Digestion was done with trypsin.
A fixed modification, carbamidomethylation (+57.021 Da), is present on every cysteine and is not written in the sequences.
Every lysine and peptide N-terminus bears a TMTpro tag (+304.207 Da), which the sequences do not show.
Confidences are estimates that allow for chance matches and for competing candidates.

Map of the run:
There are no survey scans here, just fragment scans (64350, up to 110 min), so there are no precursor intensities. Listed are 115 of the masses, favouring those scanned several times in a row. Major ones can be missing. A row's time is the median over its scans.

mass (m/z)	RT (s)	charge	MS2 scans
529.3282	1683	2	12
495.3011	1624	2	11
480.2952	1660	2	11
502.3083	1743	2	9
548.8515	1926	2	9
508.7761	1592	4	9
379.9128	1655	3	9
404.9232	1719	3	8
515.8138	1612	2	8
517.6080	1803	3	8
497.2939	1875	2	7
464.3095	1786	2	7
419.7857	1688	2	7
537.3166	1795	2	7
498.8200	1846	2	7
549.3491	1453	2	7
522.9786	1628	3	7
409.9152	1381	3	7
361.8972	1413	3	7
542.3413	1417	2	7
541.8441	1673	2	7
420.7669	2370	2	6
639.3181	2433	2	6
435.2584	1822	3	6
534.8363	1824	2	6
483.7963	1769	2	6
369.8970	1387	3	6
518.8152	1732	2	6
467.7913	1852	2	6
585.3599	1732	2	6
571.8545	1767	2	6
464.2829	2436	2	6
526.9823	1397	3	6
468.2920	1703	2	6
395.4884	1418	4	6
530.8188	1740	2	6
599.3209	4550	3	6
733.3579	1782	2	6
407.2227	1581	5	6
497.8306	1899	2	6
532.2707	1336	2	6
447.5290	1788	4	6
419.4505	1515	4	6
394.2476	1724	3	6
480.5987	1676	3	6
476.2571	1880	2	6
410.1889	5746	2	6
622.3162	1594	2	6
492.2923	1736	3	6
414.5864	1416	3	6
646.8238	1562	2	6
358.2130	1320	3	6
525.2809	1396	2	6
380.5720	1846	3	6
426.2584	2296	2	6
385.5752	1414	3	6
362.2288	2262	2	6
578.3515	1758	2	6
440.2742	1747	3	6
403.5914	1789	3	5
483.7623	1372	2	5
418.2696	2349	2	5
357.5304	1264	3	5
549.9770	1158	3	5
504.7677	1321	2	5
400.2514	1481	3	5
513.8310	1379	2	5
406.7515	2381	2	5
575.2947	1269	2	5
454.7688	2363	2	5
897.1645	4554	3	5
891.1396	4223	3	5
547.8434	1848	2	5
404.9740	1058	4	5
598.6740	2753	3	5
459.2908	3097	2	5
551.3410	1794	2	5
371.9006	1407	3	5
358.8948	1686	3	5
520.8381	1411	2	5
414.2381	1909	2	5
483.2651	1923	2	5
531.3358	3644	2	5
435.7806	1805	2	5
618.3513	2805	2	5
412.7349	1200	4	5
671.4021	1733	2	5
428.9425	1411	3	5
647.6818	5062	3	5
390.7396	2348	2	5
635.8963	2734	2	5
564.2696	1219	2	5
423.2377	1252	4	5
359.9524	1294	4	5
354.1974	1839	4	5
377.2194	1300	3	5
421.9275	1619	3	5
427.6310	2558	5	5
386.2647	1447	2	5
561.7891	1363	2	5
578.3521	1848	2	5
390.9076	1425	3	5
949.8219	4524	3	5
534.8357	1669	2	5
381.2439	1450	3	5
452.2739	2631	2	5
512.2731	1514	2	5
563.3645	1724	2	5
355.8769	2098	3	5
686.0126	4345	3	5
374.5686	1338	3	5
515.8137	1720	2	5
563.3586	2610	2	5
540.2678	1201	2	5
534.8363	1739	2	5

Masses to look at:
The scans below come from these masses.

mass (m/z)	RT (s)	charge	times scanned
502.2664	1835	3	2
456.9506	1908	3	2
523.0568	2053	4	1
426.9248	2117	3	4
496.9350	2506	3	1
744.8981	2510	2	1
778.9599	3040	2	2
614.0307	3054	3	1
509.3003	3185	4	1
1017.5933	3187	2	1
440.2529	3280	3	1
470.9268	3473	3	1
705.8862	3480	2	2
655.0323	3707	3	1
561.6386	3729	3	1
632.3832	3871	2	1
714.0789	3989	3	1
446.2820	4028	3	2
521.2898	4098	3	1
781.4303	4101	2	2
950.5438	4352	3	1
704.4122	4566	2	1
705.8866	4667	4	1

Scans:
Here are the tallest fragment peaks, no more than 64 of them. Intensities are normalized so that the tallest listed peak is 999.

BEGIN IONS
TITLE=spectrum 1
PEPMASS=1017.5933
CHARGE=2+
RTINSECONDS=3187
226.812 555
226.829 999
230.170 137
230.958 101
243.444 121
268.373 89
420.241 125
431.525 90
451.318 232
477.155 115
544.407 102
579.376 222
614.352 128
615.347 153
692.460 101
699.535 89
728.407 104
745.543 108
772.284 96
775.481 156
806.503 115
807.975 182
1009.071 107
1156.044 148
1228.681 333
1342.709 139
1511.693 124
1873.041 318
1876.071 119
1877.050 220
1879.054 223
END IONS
Peak identities: 451.32 y1 | 579.38 y2 | 692.46 y3 | 806.50 y4 | 807.98 y8++ | 420.24 b1 | 1228.68 b5 | 1342.71 b6 | 728.41 b7++ | 1009.07 precursor-NH3++
Top hit: DKNFDNIQK
Probability correct: 99%
Next best: none in contention

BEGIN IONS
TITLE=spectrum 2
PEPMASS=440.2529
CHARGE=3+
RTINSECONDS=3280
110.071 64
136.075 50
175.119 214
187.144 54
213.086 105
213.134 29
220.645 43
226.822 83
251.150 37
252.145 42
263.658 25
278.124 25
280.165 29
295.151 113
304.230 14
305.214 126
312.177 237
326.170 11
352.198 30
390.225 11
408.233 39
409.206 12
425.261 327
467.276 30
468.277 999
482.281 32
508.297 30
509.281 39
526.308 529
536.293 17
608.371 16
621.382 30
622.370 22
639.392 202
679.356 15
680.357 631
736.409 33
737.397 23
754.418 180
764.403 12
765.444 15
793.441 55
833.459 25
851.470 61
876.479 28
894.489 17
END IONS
Peak identities: 175.12 y1 | 312.18 y2 | 425.26 y3 | 213.13 y3++ | 526.31 y4 | 263.66 y4++ | 639.39 y5 | 754.42 y6 | 252.15 y6+++ | 851.47 y7 | 468.28 b1 | 680.36 b3 | 793.44 b4 | 894.49 b5 | 295.15 y2-NH3 | 408.23 y3-NH3 | 508.30 y4-H2O | 509.28 y4-NH3 | 621.38 y5-H2O | 622.37 y5-NH3 | 736.41 y6-H2O | 737.40 y6-NH3 | 833.46 y7-H2O | 876.48 b5-H2O | 765.44 a4 | 213.09 internal PD | 251.15 internal LH | 326.17 internal PDL | 352.20 internal TLH | 110.07 immonium H | 136.08 immonium Y | 305.21 tag ion
Top hit: YPDLTLHR
Probability correct: 99%
Next best: none in contention

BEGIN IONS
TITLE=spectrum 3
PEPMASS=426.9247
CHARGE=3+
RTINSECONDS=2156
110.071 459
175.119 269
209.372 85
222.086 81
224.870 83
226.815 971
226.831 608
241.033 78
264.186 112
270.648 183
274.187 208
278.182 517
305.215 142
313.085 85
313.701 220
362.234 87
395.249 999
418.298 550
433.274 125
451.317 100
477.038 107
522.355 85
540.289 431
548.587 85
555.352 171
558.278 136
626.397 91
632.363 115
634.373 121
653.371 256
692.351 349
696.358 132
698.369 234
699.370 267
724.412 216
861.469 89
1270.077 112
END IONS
Peak identities: 175.12 y1 | 274.19 y2 | 540.29 y4 | 270.65 y4++ | 653.37 y5 | 724.41 y6 | 861.47 y7 | 418.30 b1 | 555.35 b2 | 278.18 b2++ | 626.40 b3 | 313.70 b3++ | 110.07 immonium H | 305.22 tag ion
Top hit: IHAIHEVR
Probability correct: 99%
Next best: none in contention

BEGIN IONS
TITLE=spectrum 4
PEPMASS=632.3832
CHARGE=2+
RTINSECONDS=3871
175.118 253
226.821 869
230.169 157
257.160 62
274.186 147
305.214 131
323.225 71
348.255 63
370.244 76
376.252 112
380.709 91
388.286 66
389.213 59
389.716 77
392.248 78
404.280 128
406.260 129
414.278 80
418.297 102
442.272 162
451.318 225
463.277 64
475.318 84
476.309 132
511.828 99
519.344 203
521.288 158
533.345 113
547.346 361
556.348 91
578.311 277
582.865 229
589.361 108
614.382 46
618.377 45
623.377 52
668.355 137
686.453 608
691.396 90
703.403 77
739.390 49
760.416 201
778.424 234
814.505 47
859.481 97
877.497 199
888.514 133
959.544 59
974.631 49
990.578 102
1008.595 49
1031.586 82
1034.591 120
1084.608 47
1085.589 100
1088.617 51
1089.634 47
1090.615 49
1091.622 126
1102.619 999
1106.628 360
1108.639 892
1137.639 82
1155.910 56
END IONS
Peak identities: 175.12 y1 | 274.19 y2 | 686.45 y6 | 888.51 y8 | 376.25 b1 | 463.28 b2 | 578.31 b3 | 691.40 b4 | 778.42 b5 | 877.50 b6 | 990.58 b7 | 1089.63 b8 | 257.16 y2-NH3 | 370.24 y3-NH3 | 556.35 y5-NH3 | 760.42 b5-H2O | 859.48 b6-H2O | 348.26 a1 | 623.38 precursor-H2O++ | 305.21 tag ion
Top hit: ASDISVLVR
Probability correct: 99%
Next best: none in contention

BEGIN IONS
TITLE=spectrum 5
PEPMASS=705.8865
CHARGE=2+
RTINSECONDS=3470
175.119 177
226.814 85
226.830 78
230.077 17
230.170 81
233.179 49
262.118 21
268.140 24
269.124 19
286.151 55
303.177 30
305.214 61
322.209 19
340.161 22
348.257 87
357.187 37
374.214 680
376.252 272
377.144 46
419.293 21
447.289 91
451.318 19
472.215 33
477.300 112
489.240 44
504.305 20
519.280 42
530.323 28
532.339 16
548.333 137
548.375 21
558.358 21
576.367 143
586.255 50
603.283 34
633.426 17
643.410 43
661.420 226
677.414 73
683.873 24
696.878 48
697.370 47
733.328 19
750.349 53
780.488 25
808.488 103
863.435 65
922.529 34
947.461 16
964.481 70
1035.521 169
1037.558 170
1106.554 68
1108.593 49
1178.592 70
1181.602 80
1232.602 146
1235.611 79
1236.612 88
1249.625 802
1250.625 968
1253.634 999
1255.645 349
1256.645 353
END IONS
Peak identities: 175.12 y1 | 303.18 y2 | 374.21 y3 | 489.24 y4 | 603.28 y5 | 750.35 y6 | 863.44 y7 | 964.48 y8 | 1035.52 y9 | 376.25 b1 | 447.29 b2 | 548.33 b3 | 661.42 b4 | 808.49 b5 | 922.53 b6 | 1037.56 b7 | 1108.59 b8 | 286.15 y2-NH3 | 357.19 y3-NH3 | 472.22 y4-NH3 | 586.26 y5-NH3 | 733.33 y6-NH3 | 947.46 y8-NH3 | 530.32 b3-H2O | 643.41 b4-H2O | 348.26 a1 | 419.29 a2 | 633.43 a4 | 780.49 a5 | 696.88 precursor-H2O++ | 697.37 precursor-NH3++ | 377.14 internal FND | 305.21 tag ion
Top hit: AATLFNDAQR
Probability correct: 99%
Next best: none in contention

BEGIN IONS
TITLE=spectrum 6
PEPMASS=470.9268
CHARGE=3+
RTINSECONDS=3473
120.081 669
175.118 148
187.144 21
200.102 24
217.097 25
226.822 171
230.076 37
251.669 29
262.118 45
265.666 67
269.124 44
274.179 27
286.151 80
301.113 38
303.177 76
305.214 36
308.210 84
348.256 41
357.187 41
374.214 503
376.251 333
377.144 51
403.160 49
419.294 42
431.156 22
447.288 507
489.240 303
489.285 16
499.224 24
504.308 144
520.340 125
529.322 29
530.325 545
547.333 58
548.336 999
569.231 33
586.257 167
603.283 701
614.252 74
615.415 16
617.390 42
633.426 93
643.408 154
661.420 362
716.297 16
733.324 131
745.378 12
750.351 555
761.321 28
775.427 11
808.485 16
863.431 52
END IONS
The same neutral mass as scan 5, at another charge and at about the same time. Recurring here: scan 5's b5, y1, y2, y3, y4, y5, y6 and y7.
Peak identities: 175.12 y1 | 303.18 y2 | 374.21 y3 | 489.24 y4 | 603.28 y5 | 750.35 y6 | 863.43 y7 | 376.25 b1 | 447.29 b2 | 548.34 b3 | 661.42 b4 | 808.49 b5 | 286.15 y2-NH3 | 357.19 y3-NH3 | 586.26 y5-NH3 | 733.32 y6-NH3 | 530.33 b3-H2O | 643.41 b4-H2O | 348.26 a1 | 419.29 a2 | 520.34 a3 | 633.43 a4 | 200.10 internal AQ | 230.08 internal ND | 262.12 internal FN | 301.11 internal NDA | 377.14 internal FND | 120.08 immonium F | 305.21 tag ion
Top hit: AATLFNDAQR
Probability correct: 99%
Next best: none in contention

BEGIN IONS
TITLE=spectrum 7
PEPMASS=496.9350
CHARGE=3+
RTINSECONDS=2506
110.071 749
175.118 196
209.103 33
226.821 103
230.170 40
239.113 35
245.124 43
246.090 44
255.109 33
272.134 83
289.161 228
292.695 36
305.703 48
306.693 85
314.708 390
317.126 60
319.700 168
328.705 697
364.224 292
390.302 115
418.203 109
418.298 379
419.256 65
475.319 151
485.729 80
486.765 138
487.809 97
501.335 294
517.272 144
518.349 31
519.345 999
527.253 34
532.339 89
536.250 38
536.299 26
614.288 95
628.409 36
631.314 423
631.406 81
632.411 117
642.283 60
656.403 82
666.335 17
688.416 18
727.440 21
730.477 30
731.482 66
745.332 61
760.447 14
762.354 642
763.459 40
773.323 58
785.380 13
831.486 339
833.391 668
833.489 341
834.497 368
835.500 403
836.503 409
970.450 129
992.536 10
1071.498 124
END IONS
Peak identities: 175.12 y1 | 289.16 y2 | 418.20 y3 | 517.27 y4 | 631.31 y5 | 762.35 y6 | 833.39 y7 | 970.45 y8 | 485.73 y8++ | 1071.50 y9 | 536.25 y9++ | 418.30 b1 | 519.35 b2 | 656.40 b3 | 328.71 b3++ | 727.44 b4 | 364.22 b4++ | 486.77 b6++ | 536.30 b7++ | 272.13 y2-NH3 | 614.29 y5-NH3 | 745.33 y6-NH3 | 501.34 b2-H2O | 319.70 b3-H2O++ | 390.30 a1 | 628.41 a3 | 209.10 internal HA | 239.11 internal TH | 246.09 internal MN | 317.13 internal AMN | 110.07 immonium H
Top hit: ITHAMNVENR
Probability correct: 99%
Next best: none in contention

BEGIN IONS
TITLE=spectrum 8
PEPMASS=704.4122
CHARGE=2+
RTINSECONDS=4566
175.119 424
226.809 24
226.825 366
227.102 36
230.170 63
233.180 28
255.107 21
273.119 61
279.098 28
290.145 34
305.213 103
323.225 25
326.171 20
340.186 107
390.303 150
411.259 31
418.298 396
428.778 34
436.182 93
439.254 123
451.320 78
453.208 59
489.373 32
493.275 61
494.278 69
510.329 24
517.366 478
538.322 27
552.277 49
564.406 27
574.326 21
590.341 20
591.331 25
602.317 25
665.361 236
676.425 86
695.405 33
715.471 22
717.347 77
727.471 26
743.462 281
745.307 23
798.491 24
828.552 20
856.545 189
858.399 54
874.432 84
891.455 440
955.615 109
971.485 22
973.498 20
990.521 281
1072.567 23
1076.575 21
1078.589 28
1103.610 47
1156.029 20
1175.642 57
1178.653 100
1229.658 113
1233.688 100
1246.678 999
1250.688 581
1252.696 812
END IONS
Peak identities: 175.12 y1 | 290.15 y2 | 453.21 y3 | 552.28 y4 | 665.36 y5 | 891.46 y7 | 990.52 y8 | 418.30 b1 | 517.37 b2 | 743.46 b4 | 856.55 b5 | 955.62 b6 | 273.12 y2-NH3 | 436.18 y3-NH3 | 874.43 y7-NH3 | 973.50 y8-NH3 | 390.30 a1 | 489.37 a2 | 715.47 a4 | 828.55 a5 | 695.41 precursor-H2O++ | 227.10 internal PE | 279.10 internal YD | 326.17 internal VPE | 340.19 internal PEL | 439.25 internal VPEL | 602.32 internal PELVY | 717.35 internal PELVYD | 305.21 tag ion
Top hit: IVPELVYDR
Probability correct: 99%
Next best: none in contention

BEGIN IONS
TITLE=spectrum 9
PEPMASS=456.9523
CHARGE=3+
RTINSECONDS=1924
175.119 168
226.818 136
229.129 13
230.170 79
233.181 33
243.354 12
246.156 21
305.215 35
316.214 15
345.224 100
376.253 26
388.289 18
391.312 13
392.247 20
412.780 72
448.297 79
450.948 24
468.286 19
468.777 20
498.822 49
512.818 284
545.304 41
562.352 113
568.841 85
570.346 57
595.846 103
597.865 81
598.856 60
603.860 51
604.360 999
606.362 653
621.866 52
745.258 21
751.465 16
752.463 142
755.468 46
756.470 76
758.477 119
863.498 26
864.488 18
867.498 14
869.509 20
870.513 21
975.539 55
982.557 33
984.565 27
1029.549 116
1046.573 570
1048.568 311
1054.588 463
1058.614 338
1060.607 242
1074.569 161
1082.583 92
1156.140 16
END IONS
Peak identities: 175.12 y1 | 246.16 y2 | 345.22 y3 | 545.30 y5 | 392.25 b1 | 412.78 b2++ | 448.30 b3++ | 512.82 b4++ | 562.35 b5++ | 597.87 b6++ | 229.13 y2-NH3 | 450.95 precursor-H2O+++ | 305.22 tag ion
Top hit: SKAEVAR
Probability correct: 99%
Next best: none in contention

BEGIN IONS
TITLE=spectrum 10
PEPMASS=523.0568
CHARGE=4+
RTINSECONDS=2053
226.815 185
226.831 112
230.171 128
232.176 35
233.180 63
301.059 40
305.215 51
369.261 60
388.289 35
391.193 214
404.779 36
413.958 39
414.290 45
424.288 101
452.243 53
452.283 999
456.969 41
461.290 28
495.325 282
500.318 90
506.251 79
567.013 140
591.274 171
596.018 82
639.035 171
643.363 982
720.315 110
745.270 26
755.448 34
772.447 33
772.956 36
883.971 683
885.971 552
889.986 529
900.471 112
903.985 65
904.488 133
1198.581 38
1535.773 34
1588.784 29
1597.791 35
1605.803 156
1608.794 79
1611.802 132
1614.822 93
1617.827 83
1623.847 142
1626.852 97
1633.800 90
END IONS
Peak identities: 391.19 y3 | 591.27 y5 | 720.32 y6 | 369.26 b1++ | 404.78 b2++ | 414.29 b3+++ | 500.32 b5+++ | 567.01 b7+++ | 596.02 b8+++ | 639.04 b9+++ | 305.22 tag ion
Top hit: KAKEEAESER
Probability correct: 90%
Next best: none in contention

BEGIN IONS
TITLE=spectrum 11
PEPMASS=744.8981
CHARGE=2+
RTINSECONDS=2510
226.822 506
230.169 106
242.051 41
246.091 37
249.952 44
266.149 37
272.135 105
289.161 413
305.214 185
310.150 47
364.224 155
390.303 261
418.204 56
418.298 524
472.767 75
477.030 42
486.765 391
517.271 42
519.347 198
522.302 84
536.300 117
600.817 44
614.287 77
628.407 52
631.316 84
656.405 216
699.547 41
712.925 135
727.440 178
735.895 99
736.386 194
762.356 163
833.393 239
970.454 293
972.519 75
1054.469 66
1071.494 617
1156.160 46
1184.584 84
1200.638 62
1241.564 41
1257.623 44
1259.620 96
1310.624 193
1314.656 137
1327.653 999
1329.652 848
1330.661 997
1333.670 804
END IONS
The same neutral mass as scan 7, at another charge and at about the same time. The peaks in common include that scan's y2, y3, y4, y5, y6, y7, y8 and y9.
Peak identities: 289.16 y2 | 418.20 y3 | 517.27 y4 | 631.32 y5 | 762.36 y6 | 833.39 y7 | 970.45 y8 | 1071.49 y9 | 418.30 b1 | 519.35 b2 | 656.41 b3 | 727.44 b4 | 972.52 b6 | 486.77 b6++ | 536.30 b7++ | 1200.64 b8 | 600.82 b8++ | 272.14 y2-NH3 | 614.29 y5-NH3 | 1054.47 y9-NH3 | 390.30 a1 | 628.41 a3 | 735.90 precursor-H2O++ | 736.39 precursor-NH3++ | 246.09 internal MN | 310.15 internal THA | 305.21 tag ion
Top hit: ITHAMNVENR
Probability correct: 99%
Next best: none in contention

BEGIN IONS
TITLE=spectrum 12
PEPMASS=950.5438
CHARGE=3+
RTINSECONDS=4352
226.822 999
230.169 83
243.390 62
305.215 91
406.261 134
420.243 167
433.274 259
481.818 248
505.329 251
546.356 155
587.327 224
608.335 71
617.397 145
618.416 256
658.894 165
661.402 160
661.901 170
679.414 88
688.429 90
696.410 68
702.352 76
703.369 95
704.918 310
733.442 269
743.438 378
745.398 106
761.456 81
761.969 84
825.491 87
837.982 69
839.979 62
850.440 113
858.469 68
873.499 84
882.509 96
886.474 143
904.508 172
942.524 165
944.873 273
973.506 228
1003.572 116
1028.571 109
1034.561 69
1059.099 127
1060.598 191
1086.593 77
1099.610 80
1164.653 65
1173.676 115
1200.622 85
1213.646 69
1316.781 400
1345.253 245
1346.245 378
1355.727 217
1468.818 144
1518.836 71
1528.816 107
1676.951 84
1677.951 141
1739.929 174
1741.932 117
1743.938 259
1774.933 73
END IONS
Peak identities: 481.82 y5++ | 1316.78 y9 | 658.89 y9++ | 1676.95 y13 | 1059.10 y18++ | 406.26 b1 | 505.33 b2 | 618.42 b3 | 733.44 b4 | 904.51 b6 | 1003.57 b7 | 1060.60 b8 | 1173.68 b9 | 1164.65 y20-NH3++ | 944.87 precursor-NH3+++ | 305.22 tag ion | 1677.95 y13 iso1
Top hit: TVLN[Deamidated]GNVGIGTTTPAADLEIKR
Probability correct: 90%
Next best: none in contention

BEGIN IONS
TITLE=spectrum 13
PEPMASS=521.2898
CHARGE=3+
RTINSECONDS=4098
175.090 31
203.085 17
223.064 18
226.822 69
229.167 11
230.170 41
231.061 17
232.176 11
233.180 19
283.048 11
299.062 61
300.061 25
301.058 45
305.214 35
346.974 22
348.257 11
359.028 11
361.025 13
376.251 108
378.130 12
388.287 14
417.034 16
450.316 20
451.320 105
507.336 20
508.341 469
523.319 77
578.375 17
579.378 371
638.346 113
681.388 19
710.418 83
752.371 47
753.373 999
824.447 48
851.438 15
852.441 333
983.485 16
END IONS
Peak identities: 451.32 y1 | 508.34 y2 | 579.38 y3 | 710.42 y4 | 376.25 b1 | 523.32 b2 | 638.35 b3 | 753.37 b4 | 852.44 b5 | 983.49 b6 | 348.26 a1 | 824.45 a5 | 175.09 internal MA-CO | 203.09 internal MA | 231.06 internal DD | 378.13 internal FDD | 305.21 tag ion
Top hit: AFDDVMAGK
Probability correct: 99%
Next best: none in contention

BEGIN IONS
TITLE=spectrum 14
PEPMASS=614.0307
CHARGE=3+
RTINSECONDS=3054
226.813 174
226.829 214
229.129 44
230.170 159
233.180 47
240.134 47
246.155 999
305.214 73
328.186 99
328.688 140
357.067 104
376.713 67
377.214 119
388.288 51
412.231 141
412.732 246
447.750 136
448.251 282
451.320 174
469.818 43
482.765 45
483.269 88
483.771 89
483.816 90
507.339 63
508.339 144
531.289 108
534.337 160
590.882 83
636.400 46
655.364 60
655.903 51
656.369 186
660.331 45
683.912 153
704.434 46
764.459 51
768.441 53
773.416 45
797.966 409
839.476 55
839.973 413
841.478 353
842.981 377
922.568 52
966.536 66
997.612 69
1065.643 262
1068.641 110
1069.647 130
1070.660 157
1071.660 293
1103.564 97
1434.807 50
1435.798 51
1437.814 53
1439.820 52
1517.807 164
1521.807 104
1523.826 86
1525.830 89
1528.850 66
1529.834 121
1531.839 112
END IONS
Peak identities: 246.16 y2 | 531.29 y5 | 660.33 y6 | 773.42 y7 | 1103.56 y10 | 483.82 b3++ | 534.34 b4++ | 590.88 b5++ | 683.91 b7++ | 797.97 b9++ | 229.13 y2-NH3 | 305.21 tag ion
Top hit: KTQTLEGLDAR
Probability correct: 99%
Next best: none in contention
Another precursor seems to contribute: HVDPAAAIQQGK/3 at m/z 615.03, with 451.32 y1 | 508.34 y2 | 636.40 y3 | 656.37 b3 | 764.46 y4 | 966.54 b7

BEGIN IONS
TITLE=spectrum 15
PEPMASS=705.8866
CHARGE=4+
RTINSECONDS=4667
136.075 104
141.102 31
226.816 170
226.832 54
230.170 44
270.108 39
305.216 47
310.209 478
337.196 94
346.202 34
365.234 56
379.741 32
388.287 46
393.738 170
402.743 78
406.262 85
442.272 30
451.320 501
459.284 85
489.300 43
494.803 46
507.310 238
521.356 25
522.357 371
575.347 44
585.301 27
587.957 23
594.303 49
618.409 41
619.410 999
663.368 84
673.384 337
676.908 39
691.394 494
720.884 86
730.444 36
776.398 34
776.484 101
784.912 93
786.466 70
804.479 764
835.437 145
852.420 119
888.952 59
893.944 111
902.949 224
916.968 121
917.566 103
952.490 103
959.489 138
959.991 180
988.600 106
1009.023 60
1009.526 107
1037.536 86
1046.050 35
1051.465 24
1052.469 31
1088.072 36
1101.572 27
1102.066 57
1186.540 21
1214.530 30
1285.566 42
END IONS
Peak identities: no ion series assigned
Top hit: unidentified

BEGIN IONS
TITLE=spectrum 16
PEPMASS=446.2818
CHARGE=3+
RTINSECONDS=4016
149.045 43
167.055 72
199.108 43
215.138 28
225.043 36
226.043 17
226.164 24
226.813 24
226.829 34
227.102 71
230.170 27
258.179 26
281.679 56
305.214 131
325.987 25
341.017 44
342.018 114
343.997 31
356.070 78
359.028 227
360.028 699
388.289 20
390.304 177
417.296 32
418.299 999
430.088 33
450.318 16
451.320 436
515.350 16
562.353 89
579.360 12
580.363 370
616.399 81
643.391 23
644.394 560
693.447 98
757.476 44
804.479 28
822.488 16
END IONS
Peak identities: no ion series assigned
Top hit: no reliable match

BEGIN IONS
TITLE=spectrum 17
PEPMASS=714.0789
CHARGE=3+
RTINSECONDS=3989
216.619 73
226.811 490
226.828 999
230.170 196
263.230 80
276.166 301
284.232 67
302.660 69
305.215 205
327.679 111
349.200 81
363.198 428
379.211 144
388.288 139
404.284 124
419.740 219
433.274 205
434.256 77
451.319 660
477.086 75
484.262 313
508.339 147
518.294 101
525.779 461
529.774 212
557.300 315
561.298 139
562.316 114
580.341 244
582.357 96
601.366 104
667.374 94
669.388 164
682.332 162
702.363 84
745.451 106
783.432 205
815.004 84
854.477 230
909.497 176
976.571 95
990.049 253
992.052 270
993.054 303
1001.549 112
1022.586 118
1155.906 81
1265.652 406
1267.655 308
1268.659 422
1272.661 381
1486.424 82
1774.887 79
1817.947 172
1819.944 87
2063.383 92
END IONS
Peak identities: no ion series assigned
Top hit: none found

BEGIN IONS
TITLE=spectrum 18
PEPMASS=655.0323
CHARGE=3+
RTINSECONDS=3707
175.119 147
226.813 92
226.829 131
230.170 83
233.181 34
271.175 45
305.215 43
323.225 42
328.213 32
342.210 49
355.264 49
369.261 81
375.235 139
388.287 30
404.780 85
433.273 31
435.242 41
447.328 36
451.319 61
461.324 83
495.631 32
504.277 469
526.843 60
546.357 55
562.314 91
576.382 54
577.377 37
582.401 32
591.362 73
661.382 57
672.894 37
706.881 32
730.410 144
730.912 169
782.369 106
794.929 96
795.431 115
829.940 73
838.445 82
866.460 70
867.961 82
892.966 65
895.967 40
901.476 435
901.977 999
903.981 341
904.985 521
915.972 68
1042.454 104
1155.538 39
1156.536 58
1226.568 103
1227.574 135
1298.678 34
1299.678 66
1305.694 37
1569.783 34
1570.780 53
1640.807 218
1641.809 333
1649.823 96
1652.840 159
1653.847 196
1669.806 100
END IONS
Peak identities: 175.12 y1 | 375.24 y3 | 1226.57 y10 | 369.26 b1++ | 794.93 b8++ | 838.45 b9++ | 271.18 y2-NH3 | 829.94 b9-NH3++ | 305.22 tag ion | 795.43 b8++ iso1 | 1227.57 y10 iso1
Top hit: KNHEEEVNSLR
Probability correct: 90%
Next best: none in contention

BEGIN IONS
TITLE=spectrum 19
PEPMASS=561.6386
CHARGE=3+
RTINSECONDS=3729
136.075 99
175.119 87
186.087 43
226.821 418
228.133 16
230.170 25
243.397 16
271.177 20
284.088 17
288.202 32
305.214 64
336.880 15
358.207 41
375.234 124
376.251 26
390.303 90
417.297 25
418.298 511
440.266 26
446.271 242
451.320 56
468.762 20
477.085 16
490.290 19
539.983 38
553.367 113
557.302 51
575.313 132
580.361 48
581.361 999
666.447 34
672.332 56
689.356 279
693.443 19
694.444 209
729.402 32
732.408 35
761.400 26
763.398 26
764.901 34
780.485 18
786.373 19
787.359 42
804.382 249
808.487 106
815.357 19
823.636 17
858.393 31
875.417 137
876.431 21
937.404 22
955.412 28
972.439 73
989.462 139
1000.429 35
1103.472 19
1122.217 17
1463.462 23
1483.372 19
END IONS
Peak identities: 175.12 y1 | 288.20 y2 | 375.23 y3 | 446.27 y4 | 575.31 y5 | 689.36 y6 | 804.38 y7 | 875.42 y8 | 989.46 y9 | 418.30 b1 | 581.36 b2 | 694.44 b3 | 808.49 b4 | 271.18 y2-NH3 | 358.21 y3-NH3 | 557.30 y5-H2O | 672.33 y6-NH3 | 786.37 y7-H2O | 787.36 y7-NH3 | 858.39 y8-NH3 | 972.44 y9-NH3 | 390.30 a1 | 553.37 a2 | 666.45 a3 | 186.09 internal NA | 228.13 internal IN | 136.08 immonium Y | 305.21 tag ion
Top hit: LYINADNEASIR
Probability correct: 99%
Next best: none in contention

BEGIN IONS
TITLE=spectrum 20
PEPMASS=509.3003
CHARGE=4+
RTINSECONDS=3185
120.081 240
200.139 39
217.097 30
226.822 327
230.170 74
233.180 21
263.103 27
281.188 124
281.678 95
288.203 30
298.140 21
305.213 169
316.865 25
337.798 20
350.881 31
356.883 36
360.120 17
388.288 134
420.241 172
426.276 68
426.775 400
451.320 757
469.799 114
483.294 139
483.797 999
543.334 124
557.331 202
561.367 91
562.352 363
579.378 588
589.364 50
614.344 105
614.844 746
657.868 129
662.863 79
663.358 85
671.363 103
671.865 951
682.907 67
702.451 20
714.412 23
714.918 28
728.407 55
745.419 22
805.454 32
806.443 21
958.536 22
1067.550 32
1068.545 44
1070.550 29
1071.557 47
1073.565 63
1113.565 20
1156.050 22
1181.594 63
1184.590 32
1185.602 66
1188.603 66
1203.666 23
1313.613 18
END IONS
Same neutral mass as scan 1, in a different charge state and at about the same time. The peaks in common include scan 1's b1, b7++, y1 and y2.
Peak identities: 451.32 y1 | 579.38 y2 | 420.24 b1 | 426.78 b2++ | 483.80 b3++ | 557.33 b4++ | 614.84 b5++ | 671.87 b6++ | 728.41 b7++ | 561.37 y2-H2O | 562.35 y2-NH3 | 281.68 y2-NH3++ | 662.86 b6-H2O++ | 663.36 b6-NH3++ | 263.10 internal FD | 120.08 immonium F | 305.21 tag ion
Top hit: DKNFDNIQK
Probability correct: 99%
Next best: none in contention

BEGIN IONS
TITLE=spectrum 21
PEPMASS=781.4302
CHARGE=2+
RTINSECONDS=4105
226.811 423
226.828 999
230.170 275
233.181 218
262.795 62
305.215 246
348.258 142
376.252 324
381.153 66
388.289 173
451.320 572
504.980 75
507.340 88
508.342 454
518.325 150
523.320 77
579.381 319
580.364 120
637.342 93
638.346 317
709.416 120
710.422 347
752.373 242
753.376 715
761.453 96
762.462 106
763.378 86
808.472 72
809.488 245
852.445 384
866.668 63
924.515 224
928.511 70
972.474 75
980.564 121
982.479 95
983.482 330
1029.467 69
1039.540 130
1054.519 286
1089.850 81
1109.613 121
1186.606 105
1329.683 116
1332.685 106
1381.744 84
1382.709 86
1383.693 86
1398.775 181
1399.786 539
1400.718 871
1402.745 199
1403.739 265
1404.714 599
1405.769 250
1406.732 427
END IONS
Same neutral mass as scan 13, at another charge and at about the same time. Recurring here: that scan's b3, b4, b5, b6, y1, y2, y3 and y4.
Peak identities: 451.32 y1 | 508.34 y2 | 579.38 y3 | 710.42 y4 | 809.49 y5 | 924.52 y6 | 1039.54 y7 | 1186.61 y8 | 376.25 b1 | 523.32 b2 | 638.35 b3 | 753.38 b4 | 852.45 b5 | 983.48 b6 | 1054.52 b7 | 348.26 a1 | 305.22 tag ion
Top hit: AFDDVMAGK
Probability correct: 99%
Next best: none in contention

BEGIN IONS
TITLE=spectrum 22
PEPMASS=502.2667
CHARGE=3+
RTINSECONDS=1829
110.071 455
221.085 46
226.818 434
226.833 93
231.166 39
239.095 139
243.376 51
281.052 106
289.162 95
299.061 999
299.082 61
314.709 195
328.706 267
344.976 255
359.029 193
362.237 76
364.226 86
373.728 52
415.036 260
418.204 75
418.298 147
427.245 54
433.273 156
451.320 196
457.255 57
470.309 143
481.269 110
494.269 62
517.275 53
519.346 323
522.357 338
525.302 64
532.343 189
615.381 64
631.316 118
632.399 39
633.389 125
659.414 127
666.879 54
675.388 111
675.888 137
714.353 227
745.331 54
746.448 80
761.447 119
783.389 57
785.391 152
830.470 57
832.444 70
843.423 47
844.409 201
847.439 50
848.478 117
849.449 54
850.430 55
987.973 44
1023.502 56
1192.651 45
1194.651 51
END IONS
Against scan 7, the neutral mass is about 16.00 Da heavier. The peaks in common include that scan's b1, b2, b3++, b4++, y2, y3, y4 and y5.
Peak identities: 289.16 y2 | 418.20 y3 | 517.28 y4 | 631.32 y5 | 418.30 b1 | 519.35 b2 | 328.71 b3++ | 364.23 b4++ | 714.35 y6-CH4SO | 785.39 y7-CH4SO | 1023.50 y9-CH4SO | 110.07 immonium H
Top hit: ITHAM[Oxidation]NVENR
Probability correct: 99%
Next best: none in contention

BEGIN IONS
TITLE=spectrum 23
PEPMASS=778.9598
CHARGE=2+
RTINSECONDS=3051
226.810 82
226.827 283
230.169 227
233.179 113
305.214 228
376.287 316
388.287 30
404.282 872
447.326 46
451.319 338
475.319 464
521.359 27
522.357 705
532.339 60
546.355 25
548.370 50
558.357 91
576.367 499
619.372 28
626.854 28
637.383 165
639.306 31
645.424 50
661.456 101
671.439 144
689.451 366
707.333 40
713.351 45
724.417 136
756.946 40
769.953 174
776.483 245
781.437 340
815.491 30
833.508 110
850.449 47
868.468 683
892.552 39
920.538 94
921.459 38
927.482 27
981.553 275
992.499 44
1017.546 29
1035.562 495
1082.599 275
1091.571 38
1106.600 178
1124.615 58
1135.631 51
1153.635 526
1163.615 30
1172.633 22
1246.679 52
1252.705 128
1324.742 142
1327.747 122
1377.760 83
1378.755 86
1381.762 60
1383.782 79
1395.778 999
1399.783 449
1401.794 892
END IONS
Peak identities: 451.32 y1 | 522.36 y2 | 637.38 y3 | 724.42 y4 | 781.44 y5 | 868.47 y6 | 981.55 y7 | 1082.60 y8 | 1153.64 y9 | 404.28 b1 | 475.32 b2 | 576.37 b3 | 689.45 b4 | 776.48 b5 | 833.51 b6 | 920.54 b7 | 1035.56 b8 | 1106.60 b9 | 619.37 y3-H2O | 1135.63 y9-H2O | 558.36 b3-H2O | 671.44 b4-H2O | 815.49 b6-H2O | 1017.55 b8-H2O | 376.29 a1 | 447.33 a2 | 548.37 a3 | 661.46 a4 | 769.95 precursor-H2O++ | 305.21 tag ion
Top hit: VATISGSDAK
Probability correct: 99%
Next best: none in contention

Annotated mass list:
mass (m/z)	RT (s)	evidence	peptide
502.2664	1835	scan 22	ITHAM[Oxidation]NVENR
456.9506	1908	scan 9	SKAEVAR
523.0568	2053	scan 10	KAKEEAESER
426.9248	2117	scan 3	IHAIHEVR
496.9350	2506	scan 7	ITHAMNVENR
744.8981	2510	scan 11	ITHAMNVENR
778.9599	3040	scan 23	VATISGSDAK
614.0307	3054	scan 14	KTQTLEGLDAR
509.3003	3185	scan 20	DKNFDNIQK
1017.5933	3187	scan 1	DKNFDNIQK
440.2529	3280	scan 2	YPDLTLHR
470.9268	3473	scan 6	AATLFNDAQR
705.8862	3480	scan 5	AATLFNDAQR
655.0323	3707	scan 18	KNHEEEVNSLR
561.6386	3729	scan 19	LYINADNEASIR
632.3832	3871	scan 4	ASDISVLVR
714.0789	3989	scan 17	unknown
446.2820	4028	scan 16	unknown
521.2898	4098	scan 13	AFDDVMAGK
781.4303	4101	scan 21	AFDDVMAGK
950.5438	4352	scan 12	TVLN[Deamidated]GNVGIGTTTPAADLEIKR
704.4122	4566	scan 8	IVPELVYDR
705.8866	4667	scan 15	unknown